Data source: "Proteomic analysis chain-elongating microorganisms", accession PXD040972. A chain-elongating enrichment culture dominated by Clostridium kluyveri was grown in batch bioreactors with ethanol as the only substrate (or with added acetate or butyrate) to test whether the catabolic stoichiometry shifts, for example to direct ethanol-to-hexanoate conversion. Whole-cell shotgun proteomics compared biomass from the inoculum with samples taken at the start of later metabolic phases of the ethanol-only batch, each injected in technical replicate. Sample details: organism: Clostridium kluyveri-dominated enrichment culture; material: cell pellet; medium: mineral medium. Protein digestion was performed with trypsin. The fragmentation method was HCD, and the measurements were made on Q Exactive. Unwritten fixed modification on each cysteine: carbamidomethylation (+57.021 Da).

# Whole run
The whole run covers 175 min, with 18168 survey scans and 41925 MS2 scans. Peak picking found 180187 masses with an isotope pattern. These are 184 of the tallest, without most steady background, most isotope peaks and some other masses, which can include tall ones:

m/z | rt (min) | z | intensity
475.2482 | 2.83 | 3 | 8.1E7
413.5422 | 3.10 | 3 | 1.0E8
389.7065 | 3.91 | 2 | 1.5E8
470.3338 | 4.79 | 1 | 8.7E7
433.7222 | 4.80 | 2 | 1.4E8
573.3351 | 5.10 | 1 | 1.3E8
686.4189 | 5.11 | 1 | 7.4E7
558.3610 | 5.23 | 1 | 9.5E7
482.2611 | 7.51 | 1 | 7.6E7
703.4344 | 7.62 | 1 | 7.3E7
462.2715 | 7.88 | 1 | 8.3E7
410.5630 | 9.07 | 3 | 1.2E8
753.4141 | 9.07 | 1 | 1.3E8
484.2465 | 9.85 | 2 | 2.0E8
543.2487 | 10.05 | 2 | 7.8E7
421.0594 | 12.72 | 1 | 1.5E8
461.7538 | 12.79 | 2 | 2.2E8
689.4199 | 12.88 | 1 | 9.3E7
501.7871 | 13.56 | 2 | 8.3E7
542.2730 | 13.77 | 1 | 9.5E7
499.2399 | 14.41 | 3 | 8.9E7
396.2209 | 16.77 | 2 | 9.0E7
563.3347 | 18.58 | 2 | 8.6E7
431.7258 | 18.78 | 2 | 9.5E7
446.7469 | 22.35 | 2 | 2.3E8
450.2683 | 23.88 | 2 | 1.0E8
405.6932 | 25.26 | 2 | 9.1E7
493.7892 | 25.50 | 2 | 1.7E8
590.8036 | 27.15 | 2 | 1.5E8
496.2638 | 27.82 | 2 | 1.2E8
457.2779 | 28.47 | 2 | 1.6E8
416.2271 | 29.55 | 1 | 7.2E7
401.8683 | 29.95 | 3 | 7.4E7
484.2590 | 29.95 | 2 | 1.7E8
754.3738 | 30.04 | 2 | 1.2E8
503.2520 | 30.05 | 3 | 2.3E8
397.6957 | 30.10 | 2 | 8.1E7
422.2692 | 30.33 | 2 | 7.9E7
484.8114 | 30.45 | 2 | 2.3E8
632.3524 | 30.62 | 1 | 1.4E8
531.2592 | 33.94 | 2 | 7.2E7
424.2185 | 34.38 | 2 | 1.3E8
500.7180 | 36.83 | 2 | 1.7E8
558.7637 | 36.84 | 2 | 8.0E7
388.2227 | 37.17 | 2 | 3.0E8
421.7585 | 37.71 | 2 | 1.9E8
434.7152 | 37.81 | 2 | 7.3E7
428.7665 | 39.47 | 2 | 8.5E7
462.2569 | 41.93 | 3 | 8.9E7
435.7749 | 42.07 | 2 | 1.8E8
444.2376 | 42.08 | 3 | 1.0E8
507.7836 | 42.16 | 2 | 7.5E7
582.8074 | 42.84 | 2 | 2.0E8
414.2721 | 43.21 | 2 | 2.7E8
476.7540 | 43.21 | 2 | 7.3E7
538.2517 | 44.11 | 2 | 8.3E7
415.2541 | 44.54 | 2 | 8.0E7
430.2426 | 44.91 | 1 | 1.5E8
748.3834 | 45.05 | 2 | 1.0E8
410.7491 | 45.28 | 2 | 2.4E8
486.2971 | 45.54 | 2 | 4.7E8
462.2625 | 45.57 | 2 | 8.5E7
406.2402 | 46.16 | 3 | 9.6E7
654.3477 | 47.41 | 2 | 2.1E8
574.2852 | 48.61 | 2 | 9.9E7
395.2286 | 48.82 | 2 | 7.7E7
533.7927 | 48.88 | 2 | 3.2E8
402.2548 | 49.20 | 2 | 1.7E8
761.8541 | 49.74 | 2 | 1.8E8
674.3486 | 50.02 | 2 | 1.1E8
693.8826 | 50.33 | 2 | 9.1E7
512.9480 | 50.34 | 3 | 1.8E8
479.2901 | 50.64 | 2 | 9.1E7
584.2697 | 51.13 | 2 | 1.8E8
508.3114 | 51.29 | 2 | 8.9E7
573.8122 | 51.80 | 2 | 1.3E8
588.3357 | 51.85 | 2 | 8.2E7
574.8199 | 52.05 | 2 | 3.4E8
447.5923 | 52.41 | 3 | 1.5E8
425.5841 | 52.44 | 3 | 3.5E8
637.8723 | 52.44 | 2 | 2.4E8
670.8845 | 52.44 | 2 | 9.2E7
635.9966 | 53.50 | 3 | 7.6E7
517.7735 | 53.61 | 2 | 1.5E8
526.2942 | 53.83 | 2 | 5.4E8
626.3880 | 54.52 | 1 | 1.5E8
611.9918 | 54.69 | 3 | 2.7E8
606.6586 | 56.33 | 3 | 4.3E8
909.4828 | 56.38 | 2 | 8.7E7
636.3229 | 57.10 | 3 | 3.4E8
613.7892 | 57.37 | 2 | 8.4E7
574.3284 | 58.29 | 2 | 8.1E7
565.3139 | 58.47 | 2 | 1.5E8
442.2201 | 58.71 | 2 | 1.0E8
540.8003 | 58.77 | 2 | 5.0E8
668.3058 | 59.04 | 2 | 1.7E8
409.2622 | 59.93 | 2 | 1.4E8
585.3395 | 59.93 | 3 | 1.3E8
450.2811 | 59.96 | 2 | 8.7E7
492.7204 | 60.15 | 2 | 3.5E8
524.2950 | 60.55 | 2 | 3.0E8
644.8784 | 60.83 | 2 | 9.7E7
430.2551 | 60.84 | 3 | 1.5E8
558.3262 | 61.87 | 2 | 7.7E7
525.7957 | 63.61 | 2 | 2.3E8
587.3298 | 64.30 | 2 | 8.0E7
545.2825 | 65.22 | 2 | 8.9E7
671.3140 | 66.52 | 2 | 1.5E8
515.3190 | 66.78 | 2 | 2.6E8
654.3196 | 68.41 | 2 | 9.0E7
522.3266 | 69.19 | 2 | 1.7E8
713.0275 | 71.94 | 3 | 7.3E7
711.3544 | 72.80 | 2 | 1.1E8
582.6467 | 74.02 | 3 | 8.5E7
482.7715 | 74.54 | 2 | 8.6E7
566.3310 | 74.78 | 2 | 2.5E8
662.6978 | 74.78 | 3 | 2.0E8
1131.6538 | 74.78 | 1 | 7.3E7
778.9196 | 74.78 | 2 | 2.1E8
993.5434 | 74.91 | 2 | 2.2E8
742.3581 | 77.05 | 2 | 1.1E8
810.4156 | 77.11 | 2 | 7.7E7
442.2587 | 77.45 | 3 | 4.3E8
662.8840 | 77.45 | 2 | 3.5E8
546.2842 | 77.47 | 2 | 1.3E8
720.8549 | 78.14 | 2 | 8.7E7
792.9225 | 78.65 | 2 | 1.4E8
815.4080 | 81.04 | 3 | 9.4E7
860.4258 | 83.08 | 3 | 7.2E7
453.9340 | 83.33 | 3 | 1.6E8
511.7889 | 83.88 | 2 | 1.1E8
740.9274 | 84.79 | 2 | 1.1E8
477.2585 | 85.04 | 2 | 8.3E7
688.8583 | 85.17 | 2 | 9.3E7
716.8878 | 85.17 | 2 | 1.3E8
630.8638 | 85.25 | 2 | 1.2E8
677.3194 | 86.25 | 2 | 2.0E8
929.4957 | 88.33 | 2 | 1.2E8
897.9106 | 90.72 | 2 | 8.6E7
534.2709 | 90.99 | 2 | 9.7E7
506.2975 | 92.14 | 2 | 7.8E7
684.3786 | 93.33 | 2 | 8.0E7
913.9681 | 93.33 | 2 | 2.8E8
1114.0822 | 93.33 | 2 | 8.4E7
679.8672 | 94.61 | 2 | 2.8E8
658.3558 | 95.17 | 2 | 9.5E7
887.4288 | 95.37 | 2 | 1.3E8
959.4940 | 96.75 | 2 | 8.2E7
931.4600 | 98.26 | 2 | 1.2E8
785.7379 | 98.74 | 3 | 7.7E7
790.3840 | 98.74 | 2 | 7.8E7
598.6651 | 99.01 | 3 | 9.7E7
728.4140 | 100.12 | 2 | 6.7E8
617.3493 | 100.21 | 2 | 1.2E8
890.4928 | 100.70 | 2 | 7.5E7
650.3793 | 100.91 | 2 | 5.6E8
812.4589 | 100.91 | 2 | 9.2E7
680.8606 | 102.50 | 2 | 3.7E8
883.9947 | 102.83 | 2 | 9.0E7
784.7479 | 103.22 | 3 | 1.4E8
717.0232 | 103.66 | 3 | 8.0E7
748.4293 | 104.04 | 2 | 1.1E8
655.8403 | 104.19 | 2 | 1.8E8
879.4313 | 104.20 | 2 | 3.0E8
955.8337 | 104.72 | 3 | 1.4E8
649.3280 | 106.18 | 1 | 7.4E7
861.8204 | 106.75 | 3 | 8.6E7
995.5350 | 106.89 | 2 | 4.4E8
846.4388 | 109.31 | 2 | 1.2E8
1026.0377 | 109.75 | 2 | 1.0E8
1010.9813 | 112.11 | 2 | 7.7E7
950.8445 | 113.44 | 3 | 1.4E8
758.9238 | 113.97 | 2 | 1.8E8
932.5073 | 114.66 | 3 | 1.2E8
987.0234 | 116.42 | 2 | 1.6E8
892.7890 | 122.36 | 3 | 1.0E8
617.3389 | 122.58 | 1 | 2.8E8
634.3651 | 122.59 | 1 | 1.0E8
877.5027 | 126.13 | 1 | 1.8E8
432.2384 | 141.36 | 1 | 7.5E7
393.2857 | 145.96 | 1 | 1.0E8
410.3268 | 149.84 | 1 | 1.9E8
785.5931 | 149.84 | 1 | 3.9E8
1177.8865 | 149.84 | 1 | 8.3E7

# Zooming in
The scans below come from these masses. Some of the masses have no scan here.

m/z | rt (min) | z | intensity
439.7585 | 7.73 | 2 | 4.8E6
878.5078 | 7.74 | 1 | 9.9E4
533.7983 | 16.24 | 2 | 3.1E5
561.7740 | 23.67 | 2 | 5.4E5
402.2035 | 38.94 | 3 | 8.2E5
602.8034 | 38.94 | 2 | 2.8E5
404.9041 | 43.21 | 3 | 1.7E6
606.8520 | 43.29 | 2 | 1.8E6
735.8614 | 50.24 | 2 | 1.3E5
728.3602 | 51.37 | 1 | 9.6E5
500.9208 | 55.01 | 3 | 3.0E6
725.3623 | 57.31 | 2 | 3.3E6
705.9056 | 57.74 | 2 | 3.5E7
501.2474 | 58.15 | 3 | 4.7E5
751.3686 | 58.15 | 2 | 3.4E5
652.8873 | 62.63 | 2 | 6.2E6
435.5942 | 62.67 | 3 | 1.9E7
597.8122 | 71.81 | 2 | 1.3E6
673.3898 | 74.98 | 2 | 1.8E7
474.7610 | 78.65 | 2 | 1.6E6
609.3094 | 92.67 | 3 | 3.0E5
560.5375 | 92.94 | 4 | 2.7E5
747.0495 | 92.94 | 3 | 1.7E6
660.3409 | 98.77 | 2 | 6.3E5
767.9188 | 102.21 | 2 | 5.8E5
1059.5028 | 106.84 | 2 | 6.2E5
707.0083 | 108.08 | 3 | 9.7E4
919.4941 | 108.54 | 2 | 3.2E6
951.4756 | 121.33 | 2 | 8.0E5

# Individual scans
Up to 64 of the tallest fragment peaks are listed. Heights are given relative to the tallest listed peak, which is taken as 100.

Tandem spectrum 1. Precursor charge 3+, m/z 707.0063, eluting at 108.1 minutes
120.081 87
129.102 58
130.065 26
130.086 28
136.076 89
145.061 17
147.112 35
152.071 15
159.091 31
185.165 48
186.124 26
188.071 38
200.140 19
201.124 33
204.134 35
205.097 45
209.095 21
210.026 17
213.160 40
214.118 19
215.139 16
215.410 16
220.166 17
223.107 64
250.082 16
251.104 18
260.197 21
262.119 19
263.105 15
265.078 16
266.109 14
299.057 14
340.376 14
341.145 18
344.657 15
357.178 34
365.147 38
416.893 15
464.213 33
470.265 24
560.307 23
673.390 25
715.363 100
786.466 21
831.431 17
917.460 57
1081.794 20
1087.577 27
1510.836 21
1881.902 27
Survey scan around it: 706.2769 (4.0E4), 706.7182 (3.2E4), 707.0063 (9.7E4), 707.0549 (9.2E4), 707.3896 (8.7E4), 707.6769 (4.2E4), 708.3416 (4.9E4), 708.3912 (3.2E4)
Ranked matches:
  SYNVIYSDM(+15.99)NEILENIGK as its M+1 isotope: fairly confident
Matched peaks: 129.102 [y1-H2O], 130.086 [y1-NH3], 136.076 [Imm-Y], 147.112 [y1], 186.124 [y2-H2O], 204.134 [y2], 223.107 [a2], 251.104 [b2], 357.178 [internal-NEI], 365.147 [b3], 464.213 [b4], 470.265 [internal-NEIL], 560.307 [y5], 673.390 [y6], 786.466 [y7]

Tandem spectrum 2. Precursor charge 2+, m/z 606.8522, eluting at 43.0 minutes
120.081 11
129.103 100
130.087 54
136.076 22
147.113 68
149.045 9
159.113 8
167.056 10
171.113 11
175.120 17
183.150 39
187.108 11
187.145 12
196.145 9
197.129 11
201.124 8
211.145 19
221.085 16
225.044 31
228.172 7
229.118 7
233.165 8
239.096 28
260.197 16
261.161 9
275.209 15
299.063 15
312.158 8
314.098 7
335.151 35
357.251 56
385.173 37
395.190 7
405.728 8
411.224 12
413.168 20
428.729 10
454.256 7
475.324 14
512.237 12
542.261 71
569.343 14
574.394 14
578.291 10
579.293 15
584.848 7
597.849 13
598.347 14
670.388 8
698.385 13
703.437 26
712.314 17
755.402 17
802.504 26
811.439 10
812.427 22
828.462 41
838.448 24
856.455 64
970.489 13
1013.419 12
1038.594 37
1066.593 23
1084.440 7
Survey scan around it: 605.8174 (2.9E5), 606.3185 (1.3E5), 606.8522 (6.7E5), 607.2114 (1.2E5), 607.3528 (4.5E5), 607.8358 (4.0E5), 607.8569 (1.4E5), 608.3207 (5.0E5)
Ranked matches:
  RLGLEEGTPLK: confident
Matched peaks: 129.103 [y1-H2O], 130.087 [y1-NH3], 147.113 [y1], 260.197 [y2], 357.251 [y3], 385.173 [internal-EGTP], 428.729 [b8++], 569.343 [b5], 597.849 [prec-H2O++], 598.347 [prec-H2O++ M+1], 670.388 [a6], 698.385 [b6], 755.402 [b7], 828.462 [a8], 838.448 [b8-H2O], 856.455 [b8], 1038.594 [y10-H2O], 1066.593 [b10]

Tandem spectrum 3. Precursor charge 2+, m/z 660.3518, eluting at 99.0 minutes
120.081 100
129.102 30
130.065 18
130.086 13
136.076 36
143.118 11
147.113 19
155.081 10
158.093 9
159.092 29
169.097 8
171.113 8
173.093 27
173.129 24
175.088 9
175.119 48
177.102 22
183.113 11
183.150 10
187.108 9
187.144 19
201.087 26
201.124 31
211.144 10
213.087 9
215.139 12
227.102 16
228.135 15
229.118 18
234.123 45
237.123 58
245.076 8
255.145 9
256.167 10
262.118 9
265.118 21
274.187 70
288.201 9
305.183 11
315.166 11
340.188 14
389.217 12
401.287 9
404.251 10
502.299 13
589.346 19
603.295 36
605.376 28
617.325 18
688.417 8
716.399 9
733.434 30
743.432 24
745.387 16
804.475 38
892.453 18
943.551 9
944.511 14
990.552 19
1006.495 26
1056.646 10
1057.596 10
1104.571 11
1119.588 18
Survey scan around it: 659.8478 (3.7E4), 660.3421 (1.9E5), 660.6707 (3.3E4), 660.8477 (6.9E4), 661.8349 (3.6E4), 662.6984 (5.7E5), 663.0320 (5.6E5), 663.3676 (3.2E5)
Ranked matches:
  LSLNFQDIDVR: confident
Matched peaks: 120.081 [Imm-F], 158.093 [y1-NH3], 173.129 [a2], 175.119 [y1], 183.113 [b2-H2O], 201.124 [b2], 274.187 [y2], 315.166 [internal-SLN], 389.217 [y3], 502.299 [y4], 617.325 [y5], 745.387 [y6], 892.453 [y7], 1006.495 [y8], 1119.588 [y9]

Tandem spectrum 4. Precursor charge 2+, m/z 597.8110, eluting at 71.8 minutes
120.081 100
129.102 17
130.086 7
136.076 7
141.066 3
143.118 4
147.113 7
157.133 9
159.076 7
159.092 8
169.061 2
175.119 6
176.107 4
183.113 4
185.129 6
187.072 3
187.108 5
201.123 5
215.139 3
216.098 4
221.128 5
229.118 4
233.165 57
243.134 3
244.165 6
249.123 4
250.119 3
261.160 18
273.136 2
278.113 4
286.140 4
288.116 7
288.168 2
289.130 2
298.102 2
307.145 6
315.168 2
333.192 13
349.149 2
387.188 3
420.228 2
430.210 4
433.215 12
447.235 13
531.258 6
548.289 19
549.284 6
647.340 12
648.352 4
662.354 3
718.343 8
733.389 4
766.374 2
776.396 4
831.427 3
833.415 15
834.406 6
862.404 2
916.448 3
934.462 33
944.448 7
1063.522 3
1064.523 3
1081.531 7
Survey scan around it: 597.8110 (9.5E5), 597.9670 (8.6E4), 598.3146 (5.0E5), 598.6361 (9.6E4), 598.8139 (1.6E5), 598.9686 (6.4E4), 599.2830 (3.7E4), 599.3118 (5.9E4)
Ranked matches:
  IFTGEVTNWK: confident
Matched peaks: 120.081 [Imm-F], 129.102 [y1-H2O], 130.086 [y1-NH3], 141.066 [internal-TG-H2O], 147.113 [y1], 159.076 [internal-TG], 159.092 [Imm-W], 169.061 [internal-GE-H2O], 183.113 [internal-VT-H2O], 187.072 [internal-GE], 201.123 [internal-VT], 216.098 [internal-TN], 221.128 [internal-FT-CO], 229.118 [internal-EV], 233.165 [a2], 249.123 [internal-FT], 261.160 [b2], 286.140 [internal-GEV], 315.168 [internal-VTN], 333.192 [y2], 387.188 [internal-TGEV], 430.210 [y3-NH3], 447.235 [y3], 531.258 [y4-NH3], 647.340 [b6], 776.396 [y6], 833.415 [y7], 916.448 [y8-H2O], 934.462 [y8], 1063.522 [y9-H2O], 1064.523 [y9-H2O M+1], 1081.531 [y9]

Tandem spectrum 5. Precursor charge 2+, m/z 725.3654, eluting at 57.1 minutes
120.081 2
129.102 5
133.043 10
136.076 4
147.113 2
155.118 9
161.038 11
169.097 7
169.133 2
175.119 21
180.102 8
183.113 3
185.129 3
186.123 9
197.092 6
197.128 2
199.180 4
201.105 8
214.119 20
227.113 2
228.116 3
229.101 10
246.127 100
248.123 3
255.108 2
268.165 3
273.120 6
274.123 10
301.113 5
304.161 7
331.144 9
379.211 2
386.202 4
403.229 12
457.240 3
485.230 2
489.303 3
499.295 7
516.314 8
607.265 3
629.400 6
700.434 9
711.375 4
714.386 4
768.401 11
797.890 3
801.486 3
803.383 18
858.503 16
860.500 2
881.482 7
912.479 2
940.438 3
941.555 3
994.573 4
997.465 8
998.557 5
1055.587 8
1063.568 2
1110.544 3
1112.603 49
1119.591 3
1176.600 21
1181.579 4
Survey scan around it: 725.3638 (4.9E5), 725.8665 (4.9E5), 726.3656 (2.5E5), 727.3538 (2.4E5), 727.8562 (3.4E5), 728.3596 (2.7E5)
Ranked matches:
  CIGGGM(+15.99)GTALIVER: confident
Matched peaks: 133.043 [a1], 175.119 [y1], 185.129 [internal-AL], 246.127 [a2], 274.123 [b2], 304.161 [y2], 331.144 [b3], 386.202 [y3-NH3], 403.229 [y3], 499.295 [y4-NH3], 516.314 [y4], 629.400 [y5], 700.434 [y6], 801.486 [y7], 858.503 [y8], 998.557 [y10-CH4SO], 1055.587 [y11-CH4SO], 1112.603 [y12-CH4SO], 1119.591 [y11], 1176.600 [y12]

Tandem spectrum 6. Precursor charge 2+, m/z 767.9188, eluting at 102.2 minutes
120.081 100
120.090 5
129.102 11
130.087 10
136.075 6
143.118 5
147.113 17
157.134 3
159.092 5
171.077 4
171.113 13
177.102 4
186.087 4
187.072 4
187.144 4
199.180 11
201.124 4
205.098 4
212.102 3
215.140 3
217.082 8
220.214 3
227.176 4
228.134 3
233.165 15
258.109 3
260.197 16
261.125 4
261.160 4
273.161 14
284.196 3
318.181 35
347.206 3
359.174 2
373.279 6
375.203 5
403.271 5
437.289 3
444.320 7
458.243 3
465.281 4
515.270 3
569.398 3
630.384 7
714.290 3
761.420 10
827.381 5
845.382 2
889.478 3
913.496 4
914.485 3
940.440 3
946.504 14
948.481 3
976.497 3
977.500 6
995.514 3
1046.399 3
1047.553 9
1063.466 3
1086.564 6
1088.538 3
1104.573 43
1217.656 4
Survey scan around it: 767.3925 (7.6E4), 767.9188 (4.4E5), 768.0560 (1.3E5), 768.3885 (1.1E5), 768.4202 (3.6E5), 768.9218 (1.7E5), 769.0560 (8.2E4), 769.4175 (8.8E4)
Ranked matches:
  IGFIGTGQMGEAILK: confident
Matched peaks: 120.081 [Imm-F], 129.102 [y1-H2O], 130.087 [y1-NH3], 143.118 [a2], 147.113 [y1], 171.113 [b2], 177.102 [internal-GF-CO], 186.087 [internal-GQ], 187.072 [internal-GE], 199.180 [internal-IL-CO], 205.098 [internal-GF], 227.176 [internal-IL], 233.165 [internal-FI-CO], 258.109 [internal-GEA], 260.197 [y2], 261.160 [internal-FI], 318.181 [b3], 373.279 [y3], 375.203 [internal-GFIG], 444.320 [y4], 515.270 [y10-H2O++], 630.384 [y6], 761.420 [y7], 889.478 [y8], 946.504 [y9], 1047.553 [y10], 1086.564 [y11-H2O], 1104.573 [y11], 1217.656 [y12]

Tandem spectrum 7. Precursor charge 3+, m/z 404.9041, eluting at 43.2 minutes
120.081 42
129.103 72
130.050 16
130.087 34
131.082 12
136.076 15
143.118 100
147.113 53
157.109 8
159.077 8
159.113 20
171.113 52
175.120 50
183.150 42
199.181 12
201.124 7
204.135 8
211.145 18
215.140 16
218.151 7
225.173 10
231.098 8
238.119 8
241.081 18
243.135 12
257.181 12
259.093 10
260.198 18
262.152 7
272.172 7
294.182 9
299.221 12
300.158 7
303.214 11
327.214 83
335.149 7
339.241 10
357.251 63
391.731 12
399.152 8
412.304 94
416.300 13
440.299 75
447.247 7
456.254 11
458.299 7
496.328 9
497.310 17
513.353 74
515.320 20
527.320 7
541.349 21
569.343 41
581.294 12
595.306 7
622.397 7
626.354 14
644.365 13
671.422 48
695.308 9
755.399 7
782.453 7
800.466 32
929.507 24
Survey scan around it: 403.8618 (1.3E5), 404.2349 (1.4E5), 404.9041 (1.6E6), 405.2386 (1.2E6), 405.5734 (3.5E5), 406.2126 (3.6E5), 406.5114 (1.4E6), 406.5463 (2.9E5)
The same neutral mass as scan 2, in a different charge state and at about the same time. Shared peaks include scan 2's b5, y1, y2 and y3.
Ranked matches:
  RLGLEEGTPLK: confident
Matched peaks: 129.103 [y1-H2O], 130.087 [y1-NH3], 147.113 [y1], 260.198 [y2], 299.221 [a3], 300.158 [internal-GLE], 327.214 [b3], 339.241 [y3-H2O], 357.251 [y3], 412.304 [a4], 440.299 [b4], 458.299 [y4], 497.310 [y5-H2O], 515.320 [y5], 541.349 [a5], 569.343 [b5], 626.354 [y6-H2O], 644.365 [y6]

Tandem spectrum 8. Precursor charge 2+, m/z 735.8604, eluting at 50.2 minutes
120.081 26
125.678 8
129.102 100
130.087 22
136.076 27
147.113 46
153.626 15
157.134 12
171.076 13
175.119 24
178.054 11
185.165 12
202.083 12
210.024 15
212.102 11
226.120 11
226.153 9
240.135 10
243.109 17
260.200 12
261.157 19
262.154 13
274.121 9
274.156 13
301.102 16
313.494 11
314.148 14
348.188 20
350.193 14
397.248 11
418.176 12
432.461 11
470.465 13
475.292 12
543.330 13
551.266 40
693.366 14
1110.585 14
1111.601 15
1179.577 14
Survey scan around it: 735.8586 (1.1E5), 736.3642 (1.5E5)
Ranked matches:
  KYDEELMSTNIK: fairly confident
Matched peaks: 129.102 [y1-H2O], 130.087 [y1-NH3], 136.076 [Imm-Y], 147.113 [y1], 260.200 [y2], 274.156 [b2-H2O], 475.292 [y4], 693.366 [y6], 1179.577 [y10]

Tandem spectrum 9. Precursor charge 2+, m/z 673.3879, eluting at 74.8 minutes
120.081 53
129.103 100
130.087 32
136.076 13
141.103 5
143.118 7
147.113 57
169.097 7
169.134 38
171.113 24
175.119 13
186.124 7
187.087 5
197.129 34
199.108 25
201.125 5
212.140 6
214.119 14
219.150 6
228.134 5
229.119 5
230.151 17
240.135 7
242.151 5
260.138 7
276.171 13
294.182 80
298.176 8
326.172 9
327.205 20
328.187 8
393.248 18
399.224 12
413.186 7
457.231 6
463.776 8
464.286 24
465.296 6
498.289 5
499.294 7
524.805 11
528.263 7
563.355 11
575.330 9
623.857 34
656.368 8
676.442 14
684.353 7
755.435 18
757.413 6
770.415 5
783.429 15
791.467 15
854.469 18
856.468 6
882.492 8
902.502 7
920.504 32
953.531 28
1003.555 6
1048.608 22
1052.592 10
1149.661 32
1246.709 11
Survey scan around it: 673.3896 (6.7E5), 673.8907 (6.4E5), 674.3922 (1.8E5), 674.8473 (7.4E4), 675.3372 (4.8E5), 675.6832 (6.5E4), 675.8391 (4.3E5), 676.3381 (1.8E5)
Ranked matches:
  VPTKEDLVAVFK: confident
Matched peaks: 120.081 [Imm-F], 129.103 [y1-H2O], 130.087 [y1-NH3], 143.118 [internal-VA-CO], 147.113 [y1], 169.134 [a2], 171.113 [internal-VA], 197.129 [b2], 199.108 [internal-PT], 201.125 [internal-DL-CO], 212.140 [internal-TK-H2O], 229.119 [internal-DL], 230.151 [internal-TK], 276.171 [y2-H2O], 294.182 [y2], 298.176 [b3], 327.205 [internal-PTK], 328.187 [internal-DLV], 393.248 [y3], 399.224 [internal-DLVA], 457.231 [internal-EDLV], 464.286 [y4], 524.805 [y9++], 563.355 [y5], 575.330 [y10++], 623.857 [y11++], 676.442 [y6], 684.353 [internal-PTKEDL], 755.435 [a7], 783.429 [b7], 791.467 [y7], 882.492 [b8], 902.502 [y8-H2O], 920.504 [y8], 953.531 [b9], 1048.608 [y9], 1052.592 [b10], 1149.661 [y10], 1246.709 [y11]

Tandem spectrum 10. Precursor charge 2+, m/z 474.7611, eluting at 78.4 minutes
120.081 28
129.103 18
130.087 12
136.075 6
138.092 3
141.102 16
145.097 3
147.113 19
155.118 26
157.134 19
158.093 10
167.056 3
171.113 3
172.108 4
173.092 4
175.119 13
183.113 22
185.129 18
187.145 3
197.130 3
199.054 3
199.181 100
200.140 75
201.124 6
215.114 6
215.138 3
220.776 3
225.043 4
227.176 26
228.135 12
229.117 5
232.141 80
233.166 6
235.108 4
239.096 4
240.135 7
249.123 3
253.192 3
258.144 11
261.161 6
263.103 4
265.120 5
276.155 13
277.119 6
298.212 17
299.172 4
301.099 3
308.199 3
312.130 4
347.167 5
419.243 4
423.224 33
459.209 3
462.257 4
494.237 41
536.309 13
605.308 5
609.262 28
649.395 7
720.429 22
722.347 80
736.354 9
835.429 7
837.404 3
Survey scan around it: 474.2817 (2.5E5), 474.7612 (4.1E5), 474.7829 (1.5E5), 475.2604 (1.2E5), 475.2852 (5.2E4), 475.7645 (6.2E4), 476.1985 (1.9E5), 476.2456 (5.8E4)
Ranked matches:
  LILDFDGR: confident
Matched peaks: 120.081 [Imm-F], 158.093 [y1-NH3], 175.119 [y1], 199.181 [a2], 201.124 [internal-LD-CO], 215.114 [y2-NH3], 227.176 [b2], 229.117 [internal-LD], 232.141 [y2], 235.108 [internal-DF-CO], 263.103 [internal-DF], 347.167 [y3], 494.237 [y4], 609.262 [y5], 722.347 [y6], 835.429 [y7]

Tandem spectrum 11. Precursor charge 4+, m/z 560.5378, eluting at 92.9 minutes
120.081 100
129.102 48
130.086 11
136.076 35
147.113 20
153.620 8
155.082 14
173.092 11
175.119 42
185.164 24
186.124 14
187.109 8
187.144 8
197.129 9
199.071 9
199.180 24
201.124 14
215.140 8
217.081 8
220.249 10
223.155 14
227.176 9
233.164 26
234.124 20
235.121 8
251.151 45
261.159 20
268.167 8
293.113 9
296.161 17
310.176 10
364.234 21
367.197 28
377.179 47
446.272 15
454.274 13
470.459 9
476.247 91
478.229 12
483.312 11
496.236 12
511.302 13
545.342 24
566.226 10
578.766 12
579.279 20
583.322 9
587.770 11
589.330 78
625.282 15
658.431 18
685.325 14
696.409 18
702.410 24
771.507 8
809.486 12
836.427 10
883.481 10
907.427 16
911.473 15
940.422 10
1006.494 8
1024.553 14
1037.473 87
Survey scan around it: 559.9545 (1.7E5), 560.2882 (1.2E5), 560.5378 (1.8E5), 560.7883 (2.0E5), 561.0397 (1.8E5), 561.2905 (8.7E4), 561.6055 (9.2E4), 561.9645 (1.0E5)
Ranked matches:
  GKYETIFILHPSLDEEGYK: confident
Matched peaks: 120.081 [Imm-F], 129.102 [y1-H2O], 130.086 [y1-NH3], 136.076 [Imm-Y], 147.113 [y1], 186.124 [b2], 310.176 [y2], 364.234 [internal-ILH], 367.197 [y3], 478.229 [b4], 496.236 [y4], 511.302 [internal-FILH], 578.766 [y10-H2O++], 579.279 [b5], 587.770 [y10++], 625.282 [y5], 940.422 [y8], 1037.473 [y9]

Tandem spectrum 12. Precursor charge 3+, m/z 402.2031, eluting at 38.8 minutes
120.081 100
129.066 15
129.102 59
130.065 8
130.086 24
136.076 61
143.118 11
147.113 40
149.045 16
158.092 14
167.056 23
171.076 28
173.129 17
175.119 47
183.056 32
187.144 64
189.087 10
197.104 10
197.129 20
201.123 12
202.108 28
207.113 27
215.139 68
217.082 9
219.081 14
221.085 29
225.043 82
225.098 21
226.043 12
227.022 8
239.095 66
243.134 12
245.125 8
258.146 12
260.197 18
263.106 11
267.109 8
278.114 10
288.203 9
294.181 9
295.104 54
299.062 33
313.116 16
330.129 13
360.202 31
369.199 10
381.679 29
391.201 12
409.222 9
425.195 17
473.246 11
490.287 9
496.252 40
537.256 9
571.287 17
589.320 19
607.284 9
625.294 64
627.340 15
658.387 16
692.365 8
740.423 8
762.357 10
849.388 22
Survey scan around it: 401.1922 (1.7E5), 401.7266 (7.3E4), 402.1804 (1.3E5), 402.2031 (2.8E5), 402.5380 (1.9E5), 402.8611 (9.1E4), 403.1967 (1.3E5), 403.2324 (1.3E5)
Ranked matches:
  IEISHESFSR: confident
Matched peaks: 120.081 [Imm-F], 158.092 [y1-NH3], 175.119 [y1], 215.139 [a2], 243.134 [b2], 245.125 [y2-NH3], 381.679 [y6++], 409.222 [y3], 425.195 [y7++], 496.252 [y4], 537.256 [y9-H2O++], 607.284 [y5-H2O], 625.294 [y5], 762.357 [y6], 849.388 [y7]

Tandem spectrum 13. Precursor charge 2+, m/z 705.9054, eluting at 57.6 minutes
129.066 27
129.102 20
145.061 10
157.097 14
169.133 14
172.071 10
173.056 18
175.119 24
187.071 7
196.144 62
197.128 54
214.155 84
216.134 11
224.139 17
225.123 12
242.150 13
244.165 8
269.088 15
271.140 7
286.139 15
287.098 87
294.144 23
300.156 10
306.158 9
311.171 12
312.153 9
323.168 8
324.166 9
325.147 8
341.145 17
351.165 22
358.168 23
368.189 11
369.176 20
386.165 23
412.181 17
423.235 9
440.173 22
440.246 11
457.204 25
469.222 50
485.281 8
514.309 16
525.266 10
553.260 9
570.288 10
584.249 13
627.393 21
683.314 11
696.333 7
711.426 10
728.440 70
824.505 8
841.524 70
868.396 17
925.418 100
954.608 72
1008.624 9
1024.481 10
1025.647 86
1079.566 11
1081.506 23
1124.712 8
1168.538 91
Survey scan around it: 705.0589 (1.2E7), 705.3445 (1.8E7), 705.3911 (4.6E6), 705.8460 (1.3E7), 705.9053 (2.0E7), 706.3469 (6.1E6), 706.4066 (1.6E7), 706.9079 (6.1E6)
Ranked matches:
  DGNVALITLNRPK: leaning
Matched peaks: 129.102 [y1-H2O], 145.061 [a2], 173.056 [b2], 244.165 [y2], 269.088 [b3-H2O], 271.140 [internal-GNV], 287.098 [b3], 358.168 [a4], 386.165 [b4], 440.173 [b5-NH3], 457.204 [b5], 485.281 [internal-TLNR], 514.309 [y4], 553.260 [b6-NH3], 570.288 [b6], 627.393 [y5], 728.440 [y6], 824.505 [y7-NH3], 841.524 [y7], 954.608 [y8], 1008.624 [y9-NH3], 1025.647 [y9], 1124.712 [y10]

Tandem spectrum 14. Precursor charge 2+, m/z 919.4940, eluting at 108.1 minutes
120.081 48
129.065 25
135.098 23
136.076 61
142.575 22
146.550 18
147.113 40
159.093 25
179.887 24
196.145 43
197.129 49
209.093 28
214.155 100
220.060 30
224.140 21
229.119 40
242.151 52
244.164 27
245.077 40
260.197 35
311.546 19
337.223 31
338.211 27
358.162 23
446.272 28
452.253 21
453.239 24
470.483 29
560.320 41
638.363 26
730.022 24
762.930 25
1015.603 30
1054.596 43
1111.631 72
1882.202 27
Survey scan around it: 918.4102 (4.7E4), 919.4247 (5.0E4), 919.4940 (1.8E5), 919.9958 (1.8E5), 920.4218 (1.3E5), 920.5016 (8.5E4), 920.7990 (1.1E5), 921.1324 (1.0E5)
Ranked matches:
  QILDEQGPQGLVNWIK: fairly confident
Matched peaks: 147.113 [y1], 159.093 [Imm-W], 214.155 [a2], 224.140 [b2-H2O], 229.119 [internal-LD], 242.151 [b2], 245.077 [internal-DE], 260.197 [y2], 337.223 [b3-H2O], 338.211 [b3-NH3], 358.162 [internal-LDE], 446.272 [y3], 452.253 [b4-H2O], 453.239 [b4-NH3], 560.320 [y4], 1054.596 [y9], 1111.631 [y10]

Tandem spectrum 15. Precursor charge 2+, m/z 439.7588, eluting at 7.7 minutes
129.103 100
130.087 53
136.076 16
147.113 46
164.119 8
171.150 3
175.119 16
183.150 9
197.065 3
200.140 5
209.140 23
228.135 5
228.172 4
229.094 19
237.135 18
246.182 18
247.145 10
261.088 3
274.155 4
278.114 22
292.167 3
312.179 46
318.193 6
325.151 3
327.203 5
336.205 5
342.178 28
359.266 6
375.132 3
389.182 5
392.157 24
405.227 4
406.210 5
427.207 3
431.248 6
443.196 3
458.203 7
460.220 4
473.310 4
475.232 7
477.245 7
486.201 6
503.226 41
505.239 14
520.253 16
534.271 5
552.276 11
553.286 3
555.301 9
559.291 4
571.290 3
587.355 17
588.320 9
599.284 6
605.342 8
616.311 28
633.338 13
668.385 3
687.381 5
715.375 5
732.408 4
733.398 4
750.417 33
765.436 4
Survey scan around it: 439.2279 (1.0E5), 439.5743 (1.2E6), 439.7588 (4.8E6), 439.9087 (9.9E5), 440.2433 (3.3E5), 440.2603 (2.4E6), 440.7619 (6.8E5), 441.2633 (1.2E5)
Ranked matches:
  KYNNLVK: confident
Matched peaks: 129.103 [y1-H2O], 130.087 [y1-NH3], 136.076 [Imm-Y], 147.113 [y1], 228.172 [y2-H2O], 246.182 [y2], 274.155 [b2-H2O], 292.167 [b2], 327.203 [internal-NLV], 342.178 [internal-NNL], 359.266 [y3], 389.182 [b3-NH3], 392.157 [internal-YNN], 406.210 [b3], 431.248 [prec-NH3++], 473.310 [y4], 503.226 [b4-NH3], 505.239 [internal-YNNL], 520.253 [b4], 587.355 [y5], 605.342 [a5], 616.311 [b5-NH3], 633.338 [b5], 715.375 [b6-NH3], 732.408 [b6], 733.398 [y6-NH3], 750.417 [y6]
Probable co-eluting peptide: HVVSEPIKDHR [z=3] - 175.119 [y1], 237.135 [b2], 312.179 [y2], 336.205 [b3], 427.207 [y3], 552.276 [b5], 555.301 [y4], 668.385 [y5], 765.436 [y6]

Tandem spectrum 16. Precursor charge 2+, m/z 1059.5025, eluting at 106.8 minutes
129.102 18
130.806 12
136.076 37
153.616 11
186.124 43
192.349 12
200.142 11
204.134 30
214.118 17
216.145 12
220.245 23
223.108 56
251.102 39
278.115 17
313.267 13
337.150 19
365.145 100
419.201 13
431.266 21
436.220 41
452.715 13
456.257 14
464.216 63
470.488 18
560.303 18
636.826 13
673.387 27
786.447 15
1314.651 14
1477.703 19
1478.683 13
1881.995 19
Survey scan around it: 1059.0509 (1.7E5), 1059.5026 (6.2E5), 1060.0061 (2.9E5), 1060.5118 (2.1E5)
Ranked matches:
  SYNVIYSDM(+15.99)NEILENIGK: fairly confident
Matched peaks: 129.102 [y1-H2O], 136.076 [Imm-Y], 186.124 [y2-H2O], 204.134 [y2], 214.118 [internal-NV], 223.108 [a2], 251.102 [b2], 278.115 [internal-YN], 337.150 [a3], 365.145 [b3], 436.220 [a4], 464.216 [b4], 560.303 [y5], 673.387 [y6], 1314.651 [y12-CH4SO]

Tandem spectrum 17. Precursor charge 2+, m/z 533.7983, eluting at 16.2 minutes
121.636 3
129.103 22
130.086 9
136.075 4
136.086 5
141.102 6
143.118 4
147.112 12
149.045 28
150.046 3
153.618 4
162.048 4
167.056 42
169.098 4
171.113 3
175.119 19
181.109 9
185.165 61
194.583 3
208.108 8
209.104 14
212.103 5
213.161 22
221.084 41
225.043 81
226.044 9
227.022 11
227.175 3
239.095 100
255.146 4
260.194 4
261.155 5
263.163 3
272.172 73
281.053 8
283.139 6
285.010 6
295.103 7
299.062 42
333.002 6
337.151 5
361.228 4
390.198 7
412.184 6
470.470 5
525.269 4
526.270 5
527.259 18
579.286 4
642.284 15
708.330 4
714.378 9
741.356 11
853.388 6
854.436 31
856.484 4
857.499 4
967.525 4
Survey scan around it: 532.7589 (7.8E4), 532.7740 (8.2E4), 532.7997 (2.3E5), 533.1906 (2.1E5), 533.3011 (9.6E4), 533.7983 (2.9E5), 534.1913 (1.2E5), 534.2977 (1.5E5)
Ranked matches:
  VILVDHNEK: confident
Matched peaks: 129.103 [y1-H2O], 130.086 [y1-NH3], 147.112 [y1], 185.165 [a2], 213.161 [b2], 390.198 [y3], 527.259 [y4], 642.284 [y5], 741.356 [y6], 854.436 [y7], 967.525 [y8]

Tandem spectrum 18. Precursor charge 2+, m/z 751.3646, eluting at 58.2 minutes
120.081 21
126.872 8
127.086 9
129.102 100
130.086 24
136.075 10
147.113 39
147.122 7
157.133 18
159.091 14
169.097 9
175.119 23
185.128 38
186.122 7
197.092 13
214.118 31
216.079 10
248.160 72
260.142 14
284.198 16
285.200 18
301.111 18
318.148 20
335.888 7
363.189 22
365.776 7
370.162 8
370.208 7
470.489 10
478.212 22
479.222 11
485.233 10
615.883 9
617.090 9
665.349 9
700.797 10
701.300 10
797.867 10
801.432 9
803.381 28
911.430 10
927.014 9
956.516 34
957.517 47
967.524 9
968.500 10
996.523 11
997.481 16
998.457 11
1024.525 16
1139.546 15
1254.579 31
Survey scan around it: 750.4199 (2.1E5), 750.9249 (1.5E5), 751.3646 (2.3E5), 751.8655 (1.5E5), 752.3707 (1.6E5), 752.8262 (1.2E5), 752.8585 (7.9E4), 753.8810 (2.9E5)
Ranked matches:
  GDGWERPILN(+0.98)DTK: confident
Matched peaks: 129.102 [y1-H2O], 130.086 [y1-NH3], 147.113 [y1], 159.091 [Imm-W], 248.160 [y2], 363.189 [y3], 478.212 [y4], 665.349 [y11++], 701.300 [b6], 801.432 [y7], 911.430 [b8], 996.523 [a9], 1024.525 [b9], 1139.546 [b10], 1254.579 [b11]

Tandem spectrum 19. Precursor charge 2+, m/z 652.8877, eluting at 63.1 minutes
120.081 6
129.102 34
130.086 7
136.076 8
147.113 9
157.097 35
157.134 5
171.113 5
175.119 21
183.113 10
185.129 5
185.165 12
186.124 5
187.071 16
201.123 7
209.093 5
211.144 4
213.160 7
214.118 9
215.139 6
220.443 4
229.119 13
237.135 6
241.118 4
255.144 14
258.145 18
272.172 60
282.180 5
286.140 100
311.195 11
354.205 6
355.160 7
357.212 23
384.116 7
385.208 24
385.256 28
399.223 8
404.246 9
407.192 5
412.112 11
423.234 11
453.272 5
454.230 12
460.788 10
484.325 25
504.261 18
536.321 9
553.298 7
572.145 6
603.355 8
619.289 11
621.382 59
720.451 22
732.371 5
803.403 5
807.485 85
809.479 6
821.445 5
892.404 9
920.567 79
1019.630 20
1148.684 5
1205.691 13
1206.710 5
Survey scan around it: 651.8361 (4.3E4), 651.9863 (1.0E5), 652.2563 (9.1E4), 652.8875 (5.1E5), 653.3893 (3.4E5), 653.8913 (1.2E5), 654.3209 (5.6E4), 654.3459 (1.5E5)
Ranked matches:
  VGEVISVHVIPR: confident
Matched peaks: 129.102 [a2], 157.097 [b2], 175.119 [y1], 183.113 [internal-IS-H2O], 185.165 [internal-VI-CO], 187.071 [internal-GE], 201.123 [internal-IS], 211.144 [internal-IP], 213.160 [internal-VI], 229.119 [internal-EV], 237.135 [internal-VH], 255.144 [y2-NH3], 258.145 [a3], 272.172 [y2], 286.140 [b3], 357.212 [a4], 385.208 [b4], 385.256 [y3], 399.223 [internal-GEVI], 404.246 [y7++], 423.234 [internal-SVHV], 460.788 [y8++], 484.325 [y4], 603.355 [y11++], 621.382 [y5], 720.451 [y6], 807.485 [y7], 821.445 [b8], 920.567 [y8], 1019.630 [y9], 1148.684 [y10], 1205.691 [y11]

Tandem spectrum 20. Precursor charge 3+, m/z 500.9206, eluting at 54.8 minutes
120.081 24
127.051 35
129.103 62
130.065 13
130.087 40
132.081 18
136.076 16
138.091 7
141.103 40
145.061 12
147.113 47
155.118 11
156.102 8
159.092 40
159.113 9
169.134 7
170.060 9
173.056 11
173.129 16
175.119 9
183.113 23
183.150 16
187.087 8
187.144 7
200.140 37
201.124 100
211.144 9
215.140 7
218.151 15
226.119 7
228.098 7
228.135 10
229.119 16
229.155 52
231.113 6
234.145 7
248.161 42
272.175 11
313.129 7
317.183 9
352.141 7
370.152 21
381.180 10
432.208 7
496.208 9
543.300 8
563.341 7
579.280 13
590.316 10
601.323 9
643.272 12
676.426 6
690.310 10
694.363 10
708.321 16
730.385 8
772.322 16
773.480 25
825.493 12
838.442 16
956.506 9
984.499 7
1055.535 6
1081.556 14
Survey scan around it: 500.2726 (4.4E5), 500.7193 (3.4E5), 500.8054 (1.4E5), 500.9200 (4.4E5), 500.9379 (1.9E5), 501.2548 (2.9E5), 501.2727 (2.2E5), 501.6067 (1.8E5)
Ranked matches:
  GDGWERPILNDTK: fairly confident
Matched peaks: 129.103 [y1-H2O], 130.087 [y1-NH3], 145.061 [a2], 147.113 [y1], 159.092 [Imm-W], 173.056 [b2], 248.161 [y2], 543.300 [y9++], 590.316 [y5]

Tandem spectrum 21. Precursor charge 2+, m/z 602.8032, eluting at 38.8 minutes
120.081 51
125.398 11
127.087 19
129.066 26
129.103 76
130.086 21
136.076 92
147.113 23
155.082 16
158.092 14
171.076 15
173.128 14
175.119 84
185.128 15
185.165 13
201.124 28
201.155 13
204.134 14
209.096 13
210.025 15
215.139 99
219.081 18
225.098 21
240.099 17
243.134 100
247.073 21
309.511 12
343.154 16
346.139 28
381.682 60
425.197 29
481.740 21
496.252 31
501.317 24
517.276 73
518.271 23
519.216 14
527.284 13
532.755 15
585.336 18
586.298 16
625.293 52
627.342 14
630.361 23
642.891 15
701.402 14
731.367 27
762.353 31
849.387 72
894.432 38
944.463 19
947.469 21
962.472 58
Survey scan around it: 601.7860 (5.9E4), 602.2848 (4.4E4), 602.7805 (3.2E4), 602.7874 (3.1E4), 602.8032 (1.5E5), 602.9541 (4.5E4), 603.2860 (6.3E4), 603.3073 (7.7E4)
The same neutral mass as scan 12, in a different charge state and at about the same time. Recurring here: that scan's b2, y1, y4, y5, y6, y6++, y7 and y7++.
Ranked matches:
  IEISHESFSR: confident
Matched peaks: 120.081 [Imm-F], 158.092 [y1-NH3], 173.128 [internal-IS-CO], 175.119 [y1], 201.124 [internal-IS], 215.139 [a2], 225.098 [internal-SH], 243.134 [b2], 381.682 [y6++], 425.197 [y7++], 481.740 [y8++], 496.252 [y4], 625.293 [y5], 762.353 [y6], 849.387 [y7], 944.463 [y8-H2O], 962.472 [y8]

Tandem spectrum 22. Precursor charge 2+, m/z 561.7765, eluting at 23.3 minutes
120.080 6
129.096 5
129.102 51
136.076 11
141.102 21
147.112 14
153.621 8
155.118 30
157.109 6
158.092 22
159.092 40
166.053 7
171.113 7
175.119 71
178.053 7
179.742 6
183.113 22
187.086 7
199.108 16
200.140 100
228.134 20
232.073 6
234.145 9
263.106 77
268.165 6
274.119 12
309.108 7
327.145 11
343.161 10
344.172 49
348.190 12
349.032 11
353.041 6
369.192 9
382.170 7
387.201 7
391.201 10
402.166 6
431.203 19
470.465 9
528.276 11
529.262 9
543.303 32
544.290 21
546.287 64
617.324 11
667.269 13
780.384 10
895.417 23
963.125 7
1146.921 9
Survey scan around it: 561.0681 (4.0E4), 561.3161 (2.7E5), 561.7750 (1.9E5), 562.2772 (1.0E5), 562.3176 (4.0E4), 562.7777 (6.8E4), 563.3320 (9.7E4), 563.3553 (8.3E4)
Ranked matches:
  NIDYAPTNSK: confident
Matched peaks: 129.102 [y1-H2O], 136.076 [Imm-Y], 147.112 [y1], 200.140 [a2], 228.134 [b2], 234.145 [y2], 343.161 [b3], 348.190 [y3], 528.276 [y5-H2O], 529.262 [y5-NH3], 546.287 [y5], 617.324 [y6], 780.384 [y7], 895.417 [y8]

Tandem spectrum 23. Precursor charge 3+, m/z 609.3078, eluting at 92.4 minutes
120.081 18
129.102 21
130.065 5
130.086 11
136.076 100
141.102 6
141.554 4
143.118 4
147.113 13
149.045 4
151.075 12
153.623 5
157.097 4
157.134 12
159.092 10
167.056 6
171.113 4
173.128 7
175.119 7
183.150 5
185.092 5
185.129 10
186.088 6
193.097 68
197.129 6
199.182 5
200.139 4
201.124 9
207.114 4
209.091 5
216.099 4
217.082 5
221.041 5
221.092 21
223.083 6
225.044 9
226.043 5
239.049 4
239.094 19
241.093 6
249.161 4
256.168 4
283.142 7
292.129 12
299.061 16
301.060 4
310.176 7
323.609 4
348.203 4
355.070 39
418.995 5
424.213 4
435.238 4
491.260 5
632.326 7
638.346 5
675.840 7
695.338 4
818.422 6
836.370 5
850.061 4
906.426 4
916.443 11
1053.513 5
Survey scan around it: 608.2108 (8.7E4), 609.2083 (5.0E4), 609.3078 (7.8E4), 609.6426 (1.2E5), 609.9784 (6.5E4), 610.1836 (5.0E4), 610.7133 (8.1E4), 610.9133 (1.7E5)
Ranked matches:
  GYAALSPLHYDLTNYK: confident
Matched peaks: 129.102 [y1-H2O], 130.086 [y1-NH3], 136.076 [Imm-Y], 147.113 [y1], 157.097 [internal-SP-CO], 157.134 [internal-AL-CO], 173.128 [internal-LS-CO], 185.092 [internal-SP], 185.129 [internal-AL], 193.097 [a2], 201.124 [internal-LS], 216.099 [internal-TN], 221.092 [b2], 256.168 [internal-AAL], 292.129 [b3], 310.176 [y2], 348.203 [internal-PLH], 424.213 [y3], 435.238 [internal-SPLH], 632.326 [y10++], 638.346 [y5], 675.840 [y11++], 916.443 [y7], 1053.513 [y8]

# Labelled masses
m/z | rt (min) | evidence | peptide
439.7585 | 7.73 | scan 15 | KYNNLVK
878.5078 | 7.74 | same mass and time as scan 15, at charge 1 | KYNNLVK
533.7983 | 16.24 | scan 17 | VILVDHNEK
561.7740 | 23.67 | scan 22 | NIDYAPTNSK
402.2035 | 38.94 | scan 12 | IEISHESFSR
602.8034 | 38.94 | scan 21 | IEISHESFSR
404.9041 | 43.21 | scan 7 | RLGLEEGTPLK
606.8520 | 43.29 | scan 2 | RLGLEEGTPLK
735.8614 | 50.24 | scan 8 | KYDEELMSTNIK
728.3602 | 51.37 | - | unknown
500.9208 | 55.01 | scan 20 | GDGWERPILNDTK
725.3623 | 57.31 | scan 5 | CIGGGM(+15.99)GTALIVER
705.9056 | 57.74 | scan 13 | DGNVALITLNRPK (uncertain)
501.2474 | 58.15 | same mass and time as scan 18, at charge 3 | GDGWERPILN(+0.98)DTK
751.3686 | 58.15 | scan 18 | GDGWERPILN(+0.98)DTK
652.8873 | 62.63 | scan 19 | VGEVISVHVIPR
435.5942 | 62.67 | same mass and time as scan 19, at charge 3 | VGEVISVHVIPR
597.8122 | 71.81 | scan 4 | IFTGEVTNWK
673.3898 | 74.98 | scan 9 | VPTKEDLVAVFK
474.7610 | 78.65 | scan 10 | LILDFDGR
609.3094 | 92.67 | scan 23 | GYAALSPLHYDLTNYK
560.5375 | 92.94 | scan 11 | GKYETIFILHPSLDEEGYK
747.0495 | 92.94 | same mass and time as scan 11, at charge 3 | GKYETIFILHPSLDEEGYK
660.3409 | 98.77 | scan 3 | LSLNFQDIDVR
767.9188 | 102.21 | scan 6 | IGFIGTGQMGEAILK
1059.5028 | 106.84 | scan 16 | SYNVIYSDM(+15.99)NEILENIGK
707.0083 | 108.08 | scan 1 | SYNVIYSDM(+15.99)NEILENIGK as its M+1 isotope
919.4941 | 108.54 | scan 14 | QILDEQGPQGLVNWIK
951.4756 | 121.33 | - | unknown